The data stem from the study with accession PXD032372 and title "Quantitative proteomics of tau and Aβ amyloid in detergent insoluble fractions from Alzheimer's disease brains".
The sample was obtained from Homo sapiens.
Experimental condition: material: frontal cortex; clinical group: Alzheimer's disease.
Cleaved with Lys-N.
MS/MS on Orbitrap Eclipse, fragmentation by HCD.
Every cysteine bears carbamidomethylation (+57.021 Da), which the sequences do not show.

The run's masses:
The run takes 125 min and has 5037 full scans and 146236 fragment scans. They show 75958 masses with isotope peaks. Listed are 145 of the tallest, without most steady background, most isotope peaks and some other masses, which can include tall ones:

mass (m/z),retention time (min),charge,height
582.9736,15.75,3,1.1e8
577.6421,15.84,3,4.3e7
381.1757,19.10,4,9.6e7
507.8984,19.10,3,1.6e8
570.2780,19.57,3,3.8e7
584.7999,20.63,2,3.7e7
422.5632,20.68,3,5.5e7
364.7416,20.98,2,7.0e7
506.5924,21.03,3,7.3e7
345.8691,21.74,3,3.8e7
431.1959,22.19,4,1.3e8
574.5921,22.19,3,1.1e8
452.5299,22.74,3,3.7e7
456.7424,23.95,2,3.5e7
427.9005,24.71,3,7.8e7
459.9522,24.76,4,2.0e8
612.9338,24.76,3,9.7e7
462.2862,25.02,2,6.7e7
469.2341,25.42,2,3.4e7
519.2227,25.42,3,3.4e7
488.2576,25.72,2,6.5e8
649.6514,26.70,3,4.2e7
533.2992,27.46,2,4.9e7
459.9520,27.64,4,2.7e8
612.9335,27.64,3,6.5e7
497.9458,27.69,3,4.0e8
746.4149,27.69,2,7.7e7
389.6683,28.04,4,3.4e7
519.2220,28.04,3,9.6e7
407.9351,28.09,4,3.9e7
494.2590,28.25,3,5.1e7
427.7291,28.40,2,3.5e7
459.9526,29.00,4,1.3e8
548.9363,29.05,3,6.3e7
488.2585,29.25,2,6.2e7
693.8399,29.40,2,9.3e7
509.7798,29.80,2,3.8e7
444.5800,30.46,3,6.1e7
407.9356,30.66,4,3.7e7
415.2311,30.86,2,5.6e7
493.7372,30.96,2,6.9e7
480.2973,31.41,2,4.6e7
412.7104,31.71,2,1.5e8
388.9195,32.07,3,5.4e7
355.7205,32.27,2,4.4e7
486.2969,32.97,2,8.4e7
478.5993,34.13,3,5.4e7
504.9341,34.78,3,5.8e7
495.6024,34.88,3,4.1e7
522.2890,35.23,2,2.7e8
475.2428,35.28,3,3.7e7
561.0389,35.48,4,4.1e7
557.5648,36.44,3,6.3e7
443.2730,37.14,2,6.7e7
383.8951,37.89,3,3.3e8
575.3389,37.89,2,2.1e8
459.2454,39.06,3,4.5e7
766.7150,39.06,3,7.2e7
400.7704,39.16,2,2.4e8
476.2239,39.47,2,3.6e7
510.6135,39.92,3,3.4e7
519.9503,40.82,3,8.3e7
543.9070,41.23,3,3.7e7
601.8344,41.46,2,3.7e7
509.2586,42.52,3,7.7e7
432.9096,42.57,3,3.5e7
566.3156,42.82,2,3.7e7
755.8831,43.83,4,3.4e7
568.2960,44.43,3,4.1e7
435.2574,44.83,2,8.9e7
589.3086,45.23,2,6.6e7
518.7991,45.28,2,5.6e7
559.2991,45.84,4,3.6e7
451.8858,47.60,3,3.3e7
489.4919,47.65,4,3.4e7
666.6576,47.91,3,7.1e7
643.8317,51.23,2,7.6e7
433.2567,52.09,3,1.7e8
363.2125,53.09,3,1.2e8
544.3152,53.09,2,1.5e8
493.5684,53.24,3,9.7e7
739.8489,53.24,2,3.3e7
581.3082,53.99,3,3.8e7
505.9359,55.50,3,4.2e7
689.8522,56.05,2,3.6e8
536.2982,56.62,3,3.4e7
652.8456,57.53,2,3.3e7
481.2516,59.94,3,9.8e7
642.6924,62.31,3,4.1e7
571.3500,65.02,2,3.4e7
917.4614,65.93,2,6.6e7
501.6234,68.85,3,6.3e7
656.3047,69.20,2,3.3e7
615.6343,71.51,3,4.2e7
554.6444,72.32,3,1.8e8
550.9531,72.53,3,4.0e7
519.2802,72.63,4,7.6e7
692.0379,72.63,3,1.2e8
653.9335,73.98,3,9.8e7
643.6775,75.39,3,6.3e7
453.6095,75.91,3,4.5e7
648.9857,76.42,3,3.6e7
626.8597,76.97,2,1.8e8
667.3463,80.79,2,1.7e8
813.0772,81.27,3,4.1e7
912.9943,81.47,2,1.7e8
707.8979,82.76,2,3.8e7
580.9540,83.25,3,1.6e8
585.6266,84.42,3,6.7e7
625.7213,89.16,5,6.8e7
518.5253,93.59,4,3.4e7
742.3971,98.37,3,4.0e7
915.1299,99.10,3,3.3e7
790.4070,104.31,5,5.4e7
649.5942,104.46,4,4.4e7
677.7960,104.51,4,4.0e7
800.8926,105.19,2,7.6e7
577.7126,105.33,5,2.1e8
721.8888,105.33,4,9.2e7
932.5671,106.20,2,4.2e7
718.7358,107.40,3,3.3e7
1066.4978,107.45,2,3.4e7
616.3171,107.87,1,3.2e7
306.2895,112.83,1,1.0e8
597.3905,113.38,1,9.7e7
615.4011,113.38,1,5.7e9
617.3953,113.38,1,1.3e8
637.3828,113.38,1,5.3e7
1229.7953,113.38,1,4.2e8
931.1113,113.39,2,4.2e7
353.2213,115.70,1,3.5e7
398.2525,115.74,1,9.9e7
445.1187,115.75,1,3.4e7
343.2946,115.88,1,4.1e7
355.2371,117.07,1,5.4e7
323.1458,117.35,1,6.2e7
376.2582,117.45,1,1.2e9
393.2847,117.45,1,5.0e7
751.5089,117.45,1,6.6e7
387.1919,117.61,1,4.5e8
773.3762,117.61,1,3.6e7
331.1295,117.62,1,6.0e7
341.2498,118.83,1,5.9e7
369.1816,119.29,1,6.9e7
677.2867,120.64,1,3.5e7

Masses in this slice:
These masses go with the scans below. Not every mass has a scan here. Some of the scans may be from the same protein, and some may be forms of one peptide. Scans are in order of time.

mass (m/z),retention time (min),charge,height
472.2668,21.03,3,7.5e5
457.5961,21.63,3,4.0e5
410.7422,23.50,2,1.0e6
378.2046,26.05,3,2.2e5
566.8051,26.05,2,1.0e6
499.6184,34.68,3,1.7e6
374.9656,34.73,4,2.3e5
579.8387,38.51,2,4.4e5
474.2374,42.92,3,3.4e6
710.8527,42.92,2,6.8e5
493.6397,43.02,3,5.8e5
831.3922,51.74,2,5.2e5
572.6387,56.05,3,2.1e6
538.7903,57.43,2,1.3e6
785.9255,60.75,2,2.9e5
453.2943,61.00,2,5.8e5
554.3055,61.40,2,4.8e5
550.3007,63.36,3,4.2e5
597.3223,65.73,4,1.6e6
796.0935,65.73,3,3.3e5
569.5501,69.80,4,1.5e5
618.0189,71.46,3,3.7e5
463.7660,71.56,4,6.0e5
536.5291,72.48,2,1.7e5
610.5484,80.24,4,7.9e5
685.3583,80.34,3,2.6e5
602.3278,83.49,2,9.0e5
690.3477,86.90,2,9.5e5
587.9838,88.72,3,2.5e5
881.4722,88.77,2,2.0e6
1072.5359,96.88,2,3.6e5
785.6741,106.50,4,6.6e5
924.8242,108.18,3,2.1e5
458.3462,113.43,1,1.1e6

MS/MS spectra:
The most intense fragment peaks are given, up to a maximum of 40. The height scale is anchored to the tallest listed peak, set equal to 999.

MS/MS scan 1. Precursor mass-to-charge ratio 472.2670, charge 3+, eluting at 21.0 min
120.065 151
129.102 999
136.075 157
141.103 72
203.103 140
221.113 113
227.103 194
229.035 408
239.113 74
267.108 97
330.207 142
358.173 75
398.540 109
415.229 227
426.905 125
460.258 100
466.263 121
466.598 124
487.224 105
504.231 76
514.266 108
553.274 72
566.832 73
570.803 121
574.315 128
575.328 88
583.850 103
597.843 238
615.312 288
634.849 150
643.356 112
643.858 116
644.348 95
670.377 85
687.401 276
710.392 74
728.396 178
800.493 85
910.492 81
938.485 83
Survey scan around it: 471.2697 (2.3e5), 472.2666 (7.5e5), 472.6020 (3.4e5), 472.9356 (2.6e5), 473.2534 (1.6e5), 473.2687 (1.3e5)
Best candidate: KKTTDLIKEHTT
Confidence in the match: 99%
Other contenders: none in contention
Peaks accounted for: 120.065 (y1) | 221.113 (y2) | 358.173 (y3) | 487.224 (y4) | 615.312 (y5) | 728.396 (y6) | 643.858 (y11++) | 129.102 (b2++) | 574.315 (b5) | 687.401 (b6) | 800.493 (b7) | 597.843 (b10++) | 203.103 (y2-H2O) | 710.392 (y6-H2O) | 938.485 (y8-H2O) | 570.803 (y10-H2O++) | 634.849 (y11-H2O++) | 670.377 (b6-NH3) | 466.263 (parent-H2O+++) | 466.598 (parent-NH3+++) | 239.113 (internal HT) | 267.108 (internal EH)

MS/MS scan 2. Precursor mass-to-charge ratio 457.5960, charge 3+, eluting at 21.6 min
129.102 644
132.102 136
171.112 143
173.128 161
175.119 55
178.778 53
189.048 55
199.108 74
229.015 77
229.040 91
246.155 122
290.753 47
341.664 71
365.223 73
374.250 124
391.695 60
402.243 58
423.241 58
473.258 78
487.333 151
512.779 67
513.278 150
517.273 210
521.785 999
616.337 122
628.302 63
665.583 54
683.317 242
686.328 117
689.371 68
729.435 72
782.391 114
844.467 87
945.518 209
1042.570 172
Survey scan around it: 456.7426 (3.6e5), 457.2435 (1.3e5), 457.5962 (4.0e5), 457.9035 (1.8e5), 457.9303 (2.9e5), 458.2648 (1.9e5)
Best candidate: KSIPTDNQIKAR
Confidence in the match: 99%
Other contenders: none in contention
Peaks accounted for: 175.119 (y1) | 246.155 (y2) | 374.250 (y3) | 487.333 (y4) | 729.435 (y6) | 365.223 (y6++) | 844.467 (y7) | 945.518 (y8) | 473.258 (y8++) | 1042.570 (y9) | 521.785 (y9++) | 512.779 (y9-H2O++) | 513.278 (y9-NH3++) | 199.108 (b2-NH3)
Looks chimeric with: KQQQDQVDRNI/3 at m/z 457.90, with 132.102 (y1) | 402.243 (y3) | 517.273 (y4) | 616.337 (y5) | 628.302 (b5)

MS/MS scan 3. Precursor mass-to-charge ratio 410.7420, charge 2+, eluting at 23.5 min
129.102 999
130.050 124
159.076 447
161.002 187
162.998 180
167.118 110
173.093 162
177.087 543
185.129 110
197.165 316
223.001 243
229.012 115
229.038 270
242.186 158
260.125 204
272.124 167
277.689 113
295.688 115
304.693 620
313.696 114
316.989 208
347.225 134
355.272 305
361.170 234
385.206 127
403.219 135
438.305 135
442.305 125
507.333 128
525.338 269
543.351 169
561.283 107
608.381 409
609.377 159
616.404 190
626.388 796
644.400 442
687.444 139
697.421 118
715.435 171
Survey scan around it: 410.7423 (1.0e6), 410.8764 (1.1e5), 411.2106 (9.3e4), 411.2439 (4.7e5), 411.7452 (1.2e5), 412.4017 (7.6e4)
Best candidate: KIISTTAS
Confidence in the match: 99%
Other contenders: none in contention
Peaks accounted for: 177.087 (y2) | 242.186 (b2) | 355.272 (b3) | 442.305 (b4) | 543.351 (b5) | 644.400 (b6) | 715.435 (b7) | 159.076 (y2-H2O) | 260.125 (y3-H2O) | 361.170 (y4-H2O) | 561.283 (y6-H2O) | 525.338 (b5-H2O) | 626.388 (b6-H2O) | 313.696 (b6-H2O++) | 697.421 (b7-H2O) | 616.404 (a6) | 687.444 (a7) | 173.093 (internal TA) | 403.219 (internal ISTT)

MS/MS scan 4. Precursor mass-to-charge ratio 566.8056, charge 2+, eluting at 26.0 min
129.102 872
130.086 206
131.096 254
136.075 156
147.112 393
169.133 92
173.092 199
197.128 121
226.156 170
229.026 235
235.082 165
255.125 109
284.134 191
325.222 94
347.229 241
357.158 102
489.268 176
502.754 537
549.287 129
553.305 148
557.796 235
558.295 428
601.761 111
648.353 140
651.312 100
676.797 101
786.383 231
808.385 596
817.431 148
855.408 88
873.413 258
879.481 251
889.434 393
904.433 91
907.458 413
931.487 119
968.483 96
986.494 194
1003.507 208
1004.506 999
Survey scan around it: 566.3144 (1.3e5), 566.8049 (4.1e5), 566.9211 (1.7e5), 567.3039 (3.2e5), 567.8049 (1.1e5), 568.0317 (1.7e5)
Best candidate: KPVCVSDSLK
Confidence in the match: 99%
Other contenders: none in contention
Peaks accounted for: 147.112 (y1) | 347.229 (y3) | 549.287 (y5) | 648.353 (y6) | 808.385 (y7) | 907.458 (y8) | 1004.506 (y9) | 502.754 (y9++) | 226.156 (b2) | 325.222 (b3) | 786.383 (b7) | 873.413 (b8) | 986.494 (b9) | 129.102 (y1-H2O) | 130.086 (y1-NH3) | 889.434 (y8-H2O) | 855.408 (b8-H2O) | 968.483 (b9-H2O) | 557.796 (parent-H2O++) | 558.295 (parent-NH3++) | 169.133 (internal PV-CO) | 197.128 (internal PV) | 357.158 (internal PVC)

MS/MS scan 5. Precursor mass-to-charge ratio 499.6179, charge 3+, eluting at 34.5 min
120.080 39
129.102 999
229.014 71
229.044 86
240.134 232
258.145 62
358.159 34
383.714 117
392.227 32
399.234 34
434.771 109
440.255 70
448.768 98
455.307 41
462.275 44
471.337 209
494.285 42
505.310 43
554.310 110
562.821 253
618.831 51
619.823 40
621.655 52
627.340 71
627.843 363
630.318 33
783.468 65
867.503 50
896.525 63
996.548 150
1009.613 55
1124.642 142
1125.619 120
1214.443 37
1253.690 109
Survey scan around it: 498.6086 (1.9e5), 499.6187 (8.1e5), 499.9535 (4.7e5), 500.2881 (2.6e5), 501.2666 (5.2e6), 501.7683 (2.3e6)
Best candidate: KEIRQQILDEKP
Confidence in the match: 99%
Other contenders: none in contention
Peaks accounted for: 258.145 (b2) | 392.227 (b6++) | 896.525 (b7) | 448.768 (b7++) | 1009.613 (b8) | 505.310 (b8++) | 1124.642 (b9) | 562.821 (b9++) | 1253.690 (b10) | 627.340 (b10++) | 240.134 (b2-H2O) | 383.714 (b6-NH3++) | 440.255 (b7-NH3++) | 554.310 (b9-NH3++) | 618.831 (b10-NH3++) | 358.159 (internal LDE) | 399.234 (internal EIR)

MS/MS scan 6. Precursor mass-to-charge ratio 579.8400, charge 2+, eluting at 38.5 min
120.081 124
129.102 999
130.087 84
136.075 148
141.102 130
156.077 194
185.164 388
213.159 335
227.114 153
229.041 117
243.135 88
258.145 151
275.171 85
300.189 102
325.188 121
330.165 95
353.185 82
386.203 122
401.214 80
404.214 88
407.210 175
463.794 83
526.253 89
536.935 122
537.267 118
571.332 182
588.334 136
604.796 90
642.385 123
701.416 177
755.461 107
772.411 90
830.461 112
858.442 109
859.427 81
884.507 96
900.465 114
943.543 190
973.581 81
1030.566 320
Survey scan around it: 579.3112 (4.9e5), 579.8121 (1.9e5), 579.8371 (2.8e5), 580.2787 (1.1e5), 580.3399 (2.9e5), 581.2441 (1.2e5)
Best candidate: KSLEIAIEQK
Confidence in the match: 99%
Other contenders: none in contention
Peaks accounted for: 275.171 (y2) | 404.214 (y3) | 588.334 (y5) | 701.416 (y6) | 830.461 (y7) | 943.543 (y8) | 1030.566 (y9) | 642.385 (b6) | 755.461 (b7) | 884.507 (b8) | 129.102 (y1-H2O) | 130.087 (y1-NH3) | 258.145 (y2-NH3) | 386.203 (y3-H2O) | 571.332 (parent-NH3++) | 330.165 (internal SLE)

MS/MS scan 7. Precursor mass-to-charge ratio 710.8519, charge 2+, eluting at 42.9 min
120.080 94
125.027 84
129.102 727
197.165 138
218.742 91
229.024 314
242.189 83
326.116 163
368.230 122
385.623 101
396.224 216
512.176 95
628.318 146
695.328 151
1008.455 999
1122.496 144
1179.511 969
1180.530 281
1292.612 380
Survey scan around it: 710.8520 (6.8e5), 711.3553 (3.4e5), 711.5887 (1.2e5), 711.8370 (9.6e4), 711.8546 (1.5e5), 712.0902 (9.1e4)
Best candidate: KLGNPTDRNVCF
Confidence in the match: 99%
Other contenders: none in contention
Peaks accounted for: 326.116 (y2) | 695.328 (y5) | 1008.455 (y8) | 1122.496 (y9) | 1179.511 (y10) | 1292.612 (y11) | 242.189 (b2) | 628.318 (b11++) | 396.224 (b4-NH3) | 120.080 (imm F)

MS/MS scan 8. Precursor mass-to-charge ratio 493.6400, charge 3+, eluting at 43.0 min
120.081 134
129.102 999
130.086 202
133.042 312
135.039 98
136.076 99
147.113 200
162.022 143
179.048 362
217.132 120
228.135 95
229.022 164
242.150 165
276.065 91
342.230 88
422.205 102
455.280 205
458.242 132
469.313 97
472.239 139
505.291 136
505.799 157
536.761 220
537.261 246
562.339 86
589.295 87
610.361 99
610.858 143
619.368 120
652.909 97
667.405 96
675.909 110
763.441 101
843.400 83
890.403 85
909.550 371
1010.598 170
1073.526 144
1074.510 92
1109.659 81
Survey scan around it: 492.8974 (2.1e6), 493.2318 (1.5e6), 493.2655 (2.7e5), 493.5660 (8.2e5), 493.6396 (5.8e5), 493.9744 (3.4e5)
Best candidate: KLQVTPEGRIPLK
Confidence in the match: 99%
Other contenders: none in contention
Peaks accounted for: 147.113 (y1) | 342.230 (y6++) | 909.550 (y8) | 455.280 (y8++) | 1010.598 (y9) | 505.799 (y9++) | 1109.659 (y10) | 619.368 (y11++) | 675.909 (y12++) | 469.313 (b4) | 667.405 (b6) | 505.291 (b9++) | 610.361 (b11++) | 129.102 (y1-H2O) | 130.086 (y1-NH3) | 610.858 (y11-NH3++)

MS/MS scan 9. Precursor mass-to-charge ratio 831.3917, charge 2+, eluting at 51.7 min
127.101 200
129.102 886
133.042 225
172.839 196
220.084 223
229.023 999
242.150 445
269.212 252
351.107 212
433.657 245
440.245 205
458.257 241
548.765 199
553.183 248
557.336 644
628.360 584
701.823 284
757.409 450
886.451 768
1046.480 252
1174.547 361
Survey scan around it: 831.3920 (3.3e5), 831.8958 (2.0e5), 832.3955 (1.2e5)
Best candidate: KLTDVAEECQNNQL
Confidence in the match: 99%
Other contenders: none in contention
Peaks accounted for: 458.257 (b4) | 557.336 (b5) | 628.360 (b6) | 757.409 (b7) | 886.451 (b8) | 1046.480 (b9) | 1174.547 (b10) | 701.823 (b12++) | 242.150 (y2-H2O) | 440.245 (b4-H2O) | 133.042 (imm C(cam))

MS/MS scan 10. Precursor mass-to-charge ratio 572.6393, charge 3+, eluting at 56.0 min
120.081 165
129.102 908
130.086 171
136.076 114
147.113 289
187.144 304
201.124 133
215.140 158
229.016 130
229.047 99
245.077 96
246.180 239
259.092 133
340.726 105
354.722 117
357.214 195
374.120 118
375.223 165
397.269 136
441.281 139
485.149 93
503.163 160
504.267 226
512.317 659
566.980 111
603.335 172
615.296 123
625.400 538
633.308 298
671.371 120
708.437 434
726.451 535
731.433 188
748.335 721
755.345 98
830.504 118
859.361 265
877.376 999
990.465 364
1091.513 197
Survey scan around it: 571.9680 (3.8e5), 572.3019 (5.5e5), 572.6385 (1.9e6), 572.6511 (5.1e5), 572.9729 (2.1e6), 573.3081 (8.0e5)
Best candidate: KQLAALTLEDEEEVK
Confidence in the match: 99%
Other contenders: none in contention
Peaks accounted for: 147.113 (y1) | 246.180 (y2) | 375.223 (y3) | 504.267 (y4) | 633.308 (y5) | 748.335 (y6) | 877.376 (y7) | 990.465 (y8) | 1091.513 (y9) | 441.281 (b4) | 512.317 (b5) | 625.400 (b6) | 726.451 (b7) | 129.102 (y1-H2O) | 130.086 (y1-NH3) | 357.214 (y3-H2O) | 615.296 (y5-H2O) | 859.361 (y7-H2O) | 120.081 (b2-H2O++) | 708.437 (b7-H2O) | 354.722 (b7-H2O++) | 187.144 (internal LT-CO) | 215.140 (internal LT) | 245.077 (internal ED) | 259.092 (internal EE) | 374.120 (internal EDE) | 503.163 (internal EDEE)

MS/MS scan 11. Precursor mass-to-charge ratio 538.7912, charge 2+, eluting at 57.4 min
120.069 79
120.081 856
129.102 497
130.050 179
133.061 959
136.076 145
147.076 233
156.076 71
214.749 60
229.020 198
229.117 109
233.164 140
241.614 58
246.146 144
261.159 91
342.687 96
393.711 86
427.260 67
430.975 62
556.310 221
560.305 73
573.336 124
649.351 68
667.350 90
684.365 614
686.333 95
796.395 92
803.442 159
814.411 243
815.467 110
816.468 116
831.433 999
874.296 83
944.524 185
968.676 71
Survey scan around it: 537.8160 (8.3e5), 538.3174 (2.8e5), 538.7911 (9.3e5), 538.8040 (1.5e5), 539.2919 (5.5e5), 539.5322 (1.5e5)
Best candidate: KQVAEQFLN
Confidence in the match: 60%
Other contenders: KQGLEQFIN, probability 30%
Peaks accounted for (first sequence): 133.061 (y1) | 246.146 (y2) | 427.260 (b4) | 556.310 (b5) | 684.365 (b6) | 342.687 (b6++) | 831.433 (b7) | 944.524 (b8) | 229.117 (y2-NH3) | 667.350 (b6-NH3) | 814.411 (b7-NH3) | 803.442 (a7) | 233.164 (internal FL-CO) | 261.159 (internal FL) | 120.081 (imm F)

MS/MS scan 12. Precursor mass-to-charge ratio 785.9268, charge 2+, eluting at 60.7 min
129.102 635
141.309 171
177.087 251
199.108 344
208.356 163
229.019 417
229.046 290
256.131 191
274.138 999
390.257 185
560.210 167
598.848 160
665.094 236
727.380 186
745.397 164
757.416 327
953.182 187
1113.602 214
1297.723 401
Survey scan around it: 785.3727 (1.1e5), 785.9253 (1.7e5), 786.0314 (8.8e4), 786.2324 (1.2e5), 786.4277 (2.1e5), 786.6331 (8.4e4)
Best candidate: KTVQSNSPISALAPTG
Confidence in the match: 90%
Other contenders: none in contention
Peaks accounted for: 177.087 (y2) | 274.138 (y3) | 745.397 (b7) | 1113.602 (b11) | 1297.723 (b13) | 256.131 (y3-H2O) | 727.380 (b7-H2O) | 199.108 (internal PT)

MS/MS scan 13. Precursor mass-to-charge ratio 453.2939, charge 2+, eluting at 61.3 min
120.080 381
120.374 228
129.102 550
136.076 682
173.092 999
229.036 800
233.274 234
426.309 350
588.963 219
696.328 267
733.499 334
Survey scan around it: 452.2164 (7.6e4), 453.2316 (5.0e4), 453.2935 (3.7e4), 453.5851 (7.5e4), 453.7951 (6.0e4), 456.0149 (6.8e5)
Best candidate: KVVVPPLPG
Confidence in the match: 90%
Other contenders: none in contention
Peaks accounted for: 173.092 (y2) | 426.309 (b4) | 733.499 (b7)

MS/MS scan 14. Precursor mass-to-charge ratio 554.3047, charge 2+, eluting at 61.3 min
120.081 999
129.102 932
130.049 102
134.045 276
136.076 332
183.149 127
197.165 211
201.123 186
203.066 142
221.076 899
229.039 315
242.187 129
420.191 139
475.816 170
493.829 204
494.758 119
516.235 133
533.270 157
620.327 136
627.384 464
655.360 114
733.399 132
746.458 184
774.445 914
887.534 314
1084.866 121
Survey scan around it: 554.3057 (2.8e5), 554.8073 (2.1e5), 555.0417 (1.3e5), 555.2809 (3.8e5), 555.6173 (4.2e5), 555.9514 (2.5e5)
Best candidate: KIISGQFLSD
Confidence in the match: 99%
Other contenders: none in contention
Peaks accounted for: 134.045 (y1) | 221.076 (y2) | 242.187 (b2) | 627.384 (b6) | 774.445 (b7) | 887.534 (b8) | 203.066 (y2-H2O) | 746.458 (a7) | 201.123 (internal IS) | 120.081 (imm F)

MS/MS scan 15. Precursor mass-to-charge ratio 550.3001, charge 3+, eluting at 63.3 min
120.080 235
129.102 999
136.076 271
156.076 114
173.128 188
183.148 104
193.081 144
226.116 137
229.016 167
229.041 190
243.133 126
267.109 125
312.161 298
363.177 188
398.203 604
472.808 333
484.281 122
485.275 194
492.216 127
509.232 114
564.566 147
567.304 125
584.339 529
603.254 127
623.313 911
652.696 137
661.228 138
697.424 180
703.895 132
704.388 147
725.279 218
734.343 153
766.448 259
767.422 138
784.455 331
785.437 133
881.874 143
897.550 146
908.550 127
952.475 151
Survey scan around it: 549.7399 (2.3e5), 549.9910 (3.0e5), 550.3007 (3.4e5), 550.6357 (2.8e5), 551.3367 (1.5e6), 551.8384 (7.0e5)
Best candidate: KVEQVLSLEPQHEL
Confidence in the match: 99%
Other contenders: none in contention
Peaks accounted for: 398.203 (y3) | 623.313 (y5) | 312.161 (y5++) | 952.475 (y8) | 485.275 (b4) | 584.339 (b5) | 697.424 (b6) | 784.455 (b7) | 243.133 (y2-H2O) | 509.232 (y4-NH3) | 734.343 (y6-H2O) | 766.448 (b7-H2O) | 767.422 (b7-NH3) | 226.116 (internal PQ) | 267.109 (internal HE) | 363.177 (internal PQH) | 492.216 (internal EPQH)

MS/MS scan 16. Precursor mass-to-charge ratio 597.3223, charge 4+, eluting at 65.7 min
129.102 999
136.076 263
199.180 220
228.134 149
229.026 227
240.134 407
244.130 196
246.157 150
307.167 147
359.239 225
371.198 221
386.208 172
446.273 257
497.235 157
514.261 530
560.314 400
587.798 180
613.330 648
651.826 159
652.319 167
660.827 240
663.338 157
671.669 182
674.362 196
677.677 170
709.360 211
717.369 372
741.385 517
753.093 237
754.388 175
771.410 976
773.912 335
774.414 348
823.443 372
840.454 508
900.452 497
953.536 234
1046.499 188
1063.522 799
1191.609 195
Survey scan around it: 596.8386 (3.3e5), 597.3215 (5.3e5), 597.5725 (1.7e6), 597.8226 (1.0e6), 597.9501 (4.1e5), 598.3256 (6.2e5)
Best candidate: KQEQVQVLIEKYEPNNSLAR
Confidence in the match: 99%
Other contenders: none in contention
Peaks accounted for: 246.157 (y2) | 359.239 (y3) | 446.273 (y4) | 560.314 (y5) | 674.362 (y6) | 771.410 (y7) | 900.452 (y8) | 1063.522 (y9) | 1191.609 (y10) | 660.827 (y11++) | 717.369 (y12++) | 773.912 (y13++) | 823.443 (y14++) | 386.208 (b3) | 514.261 (b4) | 613.330 (b5) | 307.167 (b5++) | 741.385 (b6) | 371.198 (b6++) | 840.454 (b7) | 953.536 (b8) | 754.388 (y7-NH3) | 1046.499 (y9-NH3) | 587.798 (y10-NH3++) | 651.826 (y11-H2O++) | 652.319 (y11-NH3++) | 240.134 (b2-NH3) | 497.235 (b4-NH3) | 228.134 (internal QV) | 136.076 (imm Y) | 774.414 (y13++ iso1)

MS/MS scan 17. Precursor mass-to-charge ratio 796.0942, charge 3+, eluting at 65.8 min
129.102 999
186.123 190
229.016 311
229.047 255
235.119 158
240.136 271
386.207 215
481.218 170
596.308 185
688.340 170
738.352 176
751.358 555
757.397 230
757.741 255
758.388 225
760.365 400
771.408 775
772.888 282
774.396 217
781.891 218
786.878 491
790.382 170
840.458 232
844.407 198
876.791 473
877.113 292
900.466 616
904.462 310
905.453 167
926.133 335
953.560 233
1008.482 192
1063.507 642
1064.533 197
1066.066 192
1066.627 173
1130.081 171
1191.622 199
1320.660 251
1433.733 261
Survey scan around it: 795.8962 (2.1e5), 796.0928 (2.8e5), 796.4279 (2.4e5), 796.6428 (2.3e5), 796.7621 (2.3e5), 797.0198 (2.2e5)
The same neutral mass as scan 16, at another charge and at about the same time. Recurring here: scan 16's b3, b7, y7, y8, y9 and y10.
Best candidate: KQEQVQVLIEKYEPNNSLAR
Confidence in the match: 90%
Other contenders: none in contention
Peaks accounted for: 771.408 (y7) | 900.466 (y8) | 1063.507 (y9) | 1191.622 (y10) | 596.308 (y10++) | 1320.660 (y11) | 1433.733 (y12) | 386.207 (b3) | 840.458 (b7) | 953.560 (b8) | 1066.627 (b9) | 240.136 (b2-NH3)

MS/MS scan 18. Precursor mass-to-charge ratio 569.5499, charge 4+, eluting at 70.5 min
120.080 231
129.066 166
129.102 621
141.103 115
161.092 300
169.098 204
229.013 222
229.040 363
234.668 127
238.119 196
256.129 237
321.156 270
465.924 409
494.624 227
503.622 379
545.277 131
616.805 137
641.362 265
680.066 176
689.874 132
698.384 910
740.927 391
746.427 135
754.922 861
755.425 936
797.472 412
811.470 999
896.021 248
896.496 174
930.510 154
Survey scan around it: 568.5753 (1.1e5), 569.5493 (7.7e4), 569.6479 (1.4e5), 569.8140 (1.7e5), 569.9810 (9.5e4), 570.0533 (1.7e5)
Best candidate: no reliable match

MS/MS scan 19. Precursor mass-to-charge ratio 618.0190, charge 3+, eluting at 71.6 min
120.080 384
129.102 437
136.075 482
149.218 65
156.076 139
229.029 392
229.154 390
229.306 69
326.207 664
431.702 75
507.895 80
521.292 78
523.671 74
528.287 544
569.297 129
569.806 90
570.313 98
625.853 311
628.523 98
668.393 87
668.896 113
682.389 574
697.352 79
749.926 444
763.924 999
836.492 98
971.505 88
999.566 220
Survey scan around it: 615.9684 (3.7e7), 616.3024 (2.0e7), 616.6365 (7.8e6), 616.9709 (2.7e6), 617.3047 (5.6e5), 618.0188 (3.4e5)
Best candidate: KQRDPRLNEILYPPL
Confidence in the match: 90%
Other contenders: none in contention
Peaks accounted for: 229.154 (y2) | 326.207 (y3) | 528.287 (b4) | 625.853 (b10++) | 682.389 (b11++) | 763.924 (b12++) | 120.080 (b2-H2O++) | 136.075 (imm Y)

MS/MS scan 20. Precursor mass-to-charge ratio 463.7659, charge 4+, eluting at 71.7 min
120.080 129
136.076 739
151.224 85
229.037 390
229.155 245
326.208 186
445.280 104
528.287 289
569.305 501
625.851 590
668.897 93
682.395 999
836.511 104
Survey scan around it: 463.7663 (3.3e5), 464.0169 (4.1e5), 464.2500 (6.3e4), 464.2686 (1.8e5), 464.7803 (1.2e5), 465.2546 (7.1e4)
Same neutral mass as scan 19, at another charge and at about the same time. Recurring here: scan 19's b4, b10++, b11++, y2 and y3.
Best candidate: KQRDPRLNEILYPPL
Confidence in the match: 90%
Other contenders: none in contention
Peaks accounted for: 229.155 (y2) | 326.208 (y3) | 528.287 (b4) | 569.305 (b9++) | 625.851 (b10++) | 682.395 (b11++) | 120.080 (b2-H2O++) | 136.076 (imm Y)

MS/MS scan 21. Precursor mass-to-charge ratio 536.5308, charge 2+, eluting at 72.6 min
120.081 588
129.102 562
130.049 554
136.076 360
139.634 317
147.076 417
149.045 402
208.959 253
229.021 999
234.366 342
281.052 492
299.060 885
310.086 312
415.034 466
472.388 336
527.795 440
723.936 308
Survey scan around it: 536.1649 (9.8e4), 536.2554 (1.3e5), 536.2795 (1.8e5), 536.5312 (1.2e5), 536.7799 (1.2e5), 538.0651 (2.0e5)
Best candidate: no peptide assigned

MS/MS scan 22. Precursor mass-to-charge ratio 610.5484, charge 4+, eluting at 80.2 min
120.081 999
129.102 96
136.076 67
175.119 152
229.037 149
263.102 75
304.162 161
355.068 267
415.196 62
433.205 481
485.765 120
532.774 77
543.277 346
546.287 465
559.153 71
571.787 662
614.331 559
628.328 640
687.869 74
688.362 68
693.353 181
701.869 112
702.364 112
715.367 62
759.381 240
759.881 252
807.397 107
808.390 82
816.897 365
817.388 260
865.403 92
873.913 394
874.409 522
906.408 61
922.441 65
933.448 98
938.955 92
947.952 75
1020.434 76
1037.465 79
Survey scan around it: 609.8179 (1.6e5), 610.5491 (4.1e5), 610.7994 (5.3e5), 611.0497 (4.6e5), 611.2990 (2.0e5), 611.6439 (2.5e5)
Best candidate: RQLPFRGDDGIFDDNFIEER
Confidence in the match: 99%
Other contenders: none in contention
Peaks accounted for: 175.119 (y1) | 304.162 (y2) | 433.205 (y3) | 546.287 (y4) | 693.353 (y5) | 807.397 (y6) | 922.441 (y7) | 1037.465 (y8) | 485.765 (b8++) | 543.277 (b9++) | 571.787 (b10++) | 628.328 (b11++) | 701.869 (b12++) | 759.381 (b13++) | 816.897 (b14++) | 873.913 (b15++) | 415.196 (y3-H2O) | 1020.434 (y8-NH3) | 808.390 (b14-NH3++) | 865.403 (b15-NH3++) | 263.102 (internal FD) | 120.081 (imm F) | 759.881 (b13++ iso1) | 874.409 (b15++ iso1)

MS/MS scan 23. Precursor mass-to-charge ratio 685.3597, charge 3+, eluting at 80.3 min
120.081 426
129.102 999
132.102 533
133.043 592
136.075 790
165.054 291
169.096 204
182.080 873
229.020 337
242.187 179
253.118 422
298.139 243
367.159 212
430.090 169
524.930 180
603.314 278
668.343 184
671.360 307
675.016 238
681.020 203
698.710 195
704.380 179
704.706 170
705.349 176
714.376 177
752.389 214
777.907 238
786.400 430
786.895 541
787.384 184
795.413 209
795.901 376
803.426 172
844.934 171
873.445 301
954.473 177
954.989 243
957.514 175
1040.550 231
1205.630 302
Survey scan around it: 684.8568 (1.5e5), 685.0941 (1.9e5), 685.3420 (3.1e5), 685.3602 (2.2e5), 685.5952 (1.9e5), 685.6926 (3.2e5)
Best candidate: KLKDPANFQYPAESVLAY
Confidence in the match: 90%
Other contenders: none in contention
Peaks accounted for: 182.080 (y1) | 253.118 (y2) | 752.389 (y7) | 242.187 (b2) | 1205.630 (b10) | 603.314 (b10++) | 795.413 (b14++) | 844.934 (b15++) | 954.473 (y17-H2O++) | 954.989 (y17-NH3++) | 786.400 (b14-H2O++) | 786.895 (b14-NH3++) | 169.096 (internal PA) | 298.139 (internal PAE) | 120.081 (imm F) | 136.075 (imm Y)

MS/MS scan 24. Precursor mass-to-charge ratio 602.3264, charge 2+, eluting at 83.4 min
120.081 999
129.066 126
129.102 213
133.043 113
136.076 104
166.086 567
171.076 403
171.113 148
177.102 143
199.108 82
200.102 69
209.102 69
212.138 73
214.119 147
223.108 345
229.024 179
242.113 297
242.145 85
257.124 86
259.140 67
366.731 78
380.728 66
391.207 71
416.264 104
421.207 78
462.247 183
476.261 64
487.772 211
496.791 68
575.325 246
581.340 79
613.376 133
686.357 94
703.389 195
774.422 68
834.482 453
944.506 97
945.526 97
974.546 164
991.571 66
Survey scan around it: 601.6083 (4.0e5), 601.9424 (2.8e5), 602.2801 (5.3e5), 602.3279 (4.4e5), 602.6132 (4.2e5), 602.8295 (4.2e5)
Best candidate: (ac)-AGAQPGVHALQL
Confidence in the match: 90%
Other contenders: none in contention
Peaks accounted for: 581.340 (y5) | 834.482 (y8) | 171.076 (b2) | 242.113 (b3) | 214.119 (a3) | 257.124 (internal GAQ) | 391.207 (internal PGVH) | 462.247 (internal PGVHA) | 575.325 (internal PGVHAL)

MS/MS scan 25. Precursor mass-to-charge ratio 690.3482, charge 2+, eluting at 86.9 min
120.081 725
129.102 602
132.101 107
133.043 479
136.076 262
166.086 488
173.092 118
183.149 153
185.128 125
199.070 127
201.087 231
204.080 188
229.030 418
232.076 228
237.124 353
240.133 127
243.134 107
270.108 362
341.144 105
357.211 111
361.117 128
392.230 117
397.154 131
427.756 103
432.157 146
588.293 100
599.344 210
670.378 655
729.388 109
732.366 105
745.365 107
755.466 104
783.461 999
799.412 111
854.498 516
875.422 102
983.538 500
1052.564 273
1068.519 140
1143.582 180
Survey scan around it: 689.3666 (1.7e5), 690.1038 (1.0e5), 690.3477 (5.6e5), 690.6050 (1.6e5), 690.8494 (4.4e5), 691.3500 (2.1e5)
Best candidate: KEVIEAIAECAF
Confidence in the match: 99%
Other contenders: none in contention
Peaks accounted for: 166.086 (y1) | 237.124 (y2) | 397.154 (y3) | 357.211 (b3) | 599.344 (b5) | 670.378 (b6) | 783.461 (b7) | 392.230 (b7++) | 854.498 (b8) | 427.756 (b8++) | 983.538 (b9) | 1143.582 (b10) | 240.133 (b2-H2O) | 755.466 (a7) | 173.092 (internal EA-CO) | 185.128 (internal AI) | 201.087 (internal EA) | 204.080 (internal CA-CO) | 232.076 (internal CA) | 243.134 (internal IE) | 361.117 (internal AEC) | 432.157 (internal AECA) | 120.081 (imm F) | 133.043 (imm C(cam))

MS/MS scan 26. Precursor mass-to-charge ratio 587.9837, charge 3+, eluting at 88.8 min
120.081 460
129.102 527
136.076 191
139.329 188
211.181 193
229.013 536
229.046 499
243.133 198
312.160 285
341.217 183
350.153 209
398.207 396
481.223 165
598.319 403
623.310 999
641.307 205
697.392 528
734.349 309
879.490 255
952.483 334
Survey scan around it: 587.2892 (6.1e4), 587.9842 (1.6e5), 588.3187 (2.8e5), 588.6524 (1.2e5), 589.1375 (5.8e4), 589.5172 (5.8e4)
Against scan 15, this peptide measures about 113.05 Da heavier. Recurring here: that scan's y3, y5, y5++ and y8. Shifted by that mass: scan 15's b4 to 598.319 (b5 here), b5 to 697.392 (b6 here).
Best candidate: (ac)-AKVEQVLSLEPQHEL
Confidence in the match: 90%
Other contenders: none in contention
Peaks accounted for: 398.207 (y3) | 623.310 (y5) | 312.160 (y5++) | 952.483 (y8) | 341.217 (b3) | 598.319 (b5) | 697.392 (b6) | 243.133 (y2-H2O) | 734.349 (y6-H2O) | 879.490 (b8-H2O)

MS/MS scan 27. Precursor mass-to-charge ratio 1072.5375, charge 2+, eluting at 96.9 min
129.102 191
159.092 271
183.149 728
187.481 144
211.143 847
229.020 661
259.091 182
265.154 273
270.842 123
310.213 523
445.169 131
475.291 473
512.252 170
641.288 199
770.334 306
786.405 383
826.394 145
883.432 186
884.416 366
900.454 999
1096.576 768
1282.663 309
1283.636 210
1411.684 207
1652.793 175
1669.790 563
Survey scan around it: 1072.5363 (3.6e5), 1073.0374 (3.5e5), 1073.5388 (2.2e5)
Best candidate: KTSQGNAVNPVWEEEPIVF
Confidence in the match: 90%
Other contenders: none in contention
Peaks accounted for: 265.154 (y2) | 475.291 (y4) | 786.405 (b8) | 900.454 (b9) | 1096.576 (b11) | 1282.663 (b12) | 1411.684 (b13) | 1669.790 (b15) | 883.432 (b9-NH3) | 826.394 (b15-H2O++) | 183.149 (internal PI-CO) | 211.143 (internal PI) | 259.091 (internal EE) | 310.213 (internal PIV) | 445.169 (internal WEE) | 512.252 (internal PVWE) | 641.288 (internal PVWEE) | 770.334 (internal PVWEEE) | 159.092 (imm W)

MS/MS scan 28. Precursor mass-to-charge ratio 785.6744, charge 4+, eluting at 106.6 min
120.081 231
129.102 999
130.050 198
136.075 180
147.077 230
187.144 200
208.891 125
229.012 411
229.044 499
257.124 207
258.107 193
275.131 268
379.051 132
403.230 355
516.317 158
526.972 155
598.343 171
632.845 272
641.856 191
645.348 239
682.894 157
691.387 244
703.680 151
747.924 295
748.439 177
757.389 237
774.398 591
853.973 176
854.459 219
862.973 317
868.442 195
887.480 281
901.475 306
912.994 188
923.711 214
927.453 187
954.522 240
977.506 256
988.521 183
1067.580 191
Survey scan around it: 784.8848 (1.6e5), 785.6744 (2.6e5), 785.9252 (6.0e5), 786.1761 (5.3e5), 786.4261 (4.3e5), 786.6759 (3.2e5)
Best candidate: KAPAKTEDLIQSVLTEVEAQTIEELKQQ
Confidence in the match: 99%
Other contenders: none in contention
Peaks accounted for: 147.077 (y1) | 275.131 (y2) | 403.230 (y3) | 516.317 (y4) | 645.348 (y5) | 774.398 (y6) | 887.480 (y7) | 988.521 (y8) | 954.522 (b9) | 598.343 (b11++) | 641.856 (b12++) | 691.387 (b13++) | 747.924 (b14++) | 862.973 (b16++) | 130.050 (y1-NH3) | 257.124 (y2-H2O) | 258.107 (y2-NH3) | 632.845 (b12-H2O++) | 853.973 (b16-H2O++) | 854.459 (b16-NH3++) | 1067.580 (b20-H2O++)

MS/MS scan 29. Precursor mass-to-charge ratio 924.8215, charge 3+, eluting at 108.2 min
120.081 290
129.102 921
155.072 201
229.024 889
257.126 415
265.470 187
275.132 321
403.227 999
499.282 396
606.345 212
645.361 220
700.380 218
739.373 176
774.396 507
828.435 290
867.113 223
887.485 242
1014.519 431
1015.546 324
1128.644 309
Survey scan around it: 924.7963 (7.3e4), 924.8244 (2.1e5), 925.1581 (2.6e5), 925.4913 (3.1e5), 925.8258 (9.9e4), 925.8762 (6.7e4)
Relative to scan 28, this peptide measures about 367.23 Da lighter. The peaks in common include scan 28's y2, y3, y5, y6 and y7.
Best candidate: KTEDLIQSVLTEVEAQTIEELKQQ
Confidence in the match: 90%
Other contenders: none in contention
Peaks accounted for: 275.132 (y2) | 403.227 (y3) | 645.361 (y5) | 774.396 (y6) | 887.485 (y7) | 700.380 (b6) | 828.435 (b7) | 499.282 (y4-NH3)

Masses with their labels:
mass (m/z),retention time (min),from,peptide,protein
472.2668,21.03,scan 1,KKTTDLIKEHTT,PLCB1
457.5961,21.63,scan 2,KSIPTDNQIKAR,NQO1
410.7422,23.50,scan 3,KIISTTAS,VAPB
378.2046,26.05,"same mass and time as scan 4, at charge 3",KPVCVSDSLK,PLCB1
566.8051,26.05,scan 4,KPVCVSDSLK,PLCB1
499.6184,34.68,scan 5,KEIRQQILDEKP,PLCB1
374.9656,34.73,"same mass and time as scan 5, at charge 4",KEIRQQILDEKP,PLCB1
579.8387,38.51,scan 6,KSLEIAIEQK,ERC2
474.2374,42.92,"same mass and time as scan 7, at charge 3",KLGNPTDRNVCF,VAPB
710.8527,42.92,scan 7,KLGNPTDRNVCF,VAPB
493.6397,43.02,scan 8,KLQVTPEGRIPLK,PLCB1
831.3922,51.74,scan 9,KLTDVAEECQNNQL,PLCB1
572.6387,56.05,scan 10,KQLAALTLEDEEEVK,PLCB1
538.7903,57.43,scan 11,KQVAEQFLN (uncertain),-
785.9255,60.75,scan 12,KTVQSNSPISALAPTG,VAPB
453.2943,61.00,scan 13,KVVVPPLPG,SNX3
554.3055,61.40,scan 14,KIISGQFLSD,PLCB1
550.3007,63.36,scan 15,KVEQVLSLEPQHEL,VAPB
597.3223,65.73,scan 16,KQEQVQVLIEKYEPNNSLAR,PLCB1
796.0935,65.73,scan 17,KQEQVQVLIEKYEPNNSLAR,PLCB1
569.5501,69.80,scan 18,unlabelled,-
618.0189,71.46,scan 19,KQRDPRLNEILYPPL,PLCB1
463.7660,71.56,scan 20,KQRDPRLNEILYPPL,PLCB1
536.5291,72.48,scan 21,unlabelled,-
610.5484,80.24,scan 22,RQLPFRGDDGIFDDNFIEER,SNX3
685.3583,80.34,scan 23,KLKDPANFQYPAESVLAY,NQO1
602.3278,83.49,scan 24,(ac)-AGAQPGVHALQL,PLCB1 (or a close relative)
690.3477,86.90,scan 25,KEVIEAIAECAF,PLCB1
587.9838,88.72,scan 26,(ac)-AKVEQVLSLEPQHEL,VAPB
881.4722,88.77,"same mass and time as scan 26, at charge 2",(ac)-AKVEQVLSLEPQHEL,VAPB
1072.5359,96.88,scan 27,KTSQGNAVNPVWEEEPIVF,PLCB1
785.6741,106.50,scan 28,KAPAKTEDLIQSVLTEVEAQTIEELKQQ,PLCB1
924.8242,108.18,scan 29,KTEDLIQSVLTEVEAQTIEELKQQ,PLCB1
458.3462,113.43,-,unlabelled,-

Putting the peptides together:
- Scans 1, 4, 5, 8, 9, 10, 14, 16, 17, 19, 20, 24, 25, 27, 28 and 29: 14 peptides of 1-phosphatidylinositol 4,5-bisphosphate phosphodiesterase beta-1 (PLCB1, Q9NQ66). These scans cover residues 2-23, 160-172, 252-286, 389-400, 681-690, 716-734, 825-839, 889-916, 939-950, 1041-1054 and 1129-1140 of its 1216 residues. 1 of the peptides could also come from a close relative.
- Scans 2 and 23: 2 peptides of NAD(P)H dehydrogenase [quinone] 1 (NQO1, P15559). These scans cover residues 59-76 and 262-273 of its 274 residues.
- Scans 3, 7, 12, 15 and 26: 5 peptides of Vesicle-associated membrane protein-associated protein B/C (VAPB, O95292). These scans cover residues 2-16, 31-42, 139-146 and 200-215 of its 243 residues.
- Scans 13 and 22: 2 peptides of Sorting nexin-3 (SNX3, O60493). These scans cover residues 86-94 and 99-118 of its 162 residues.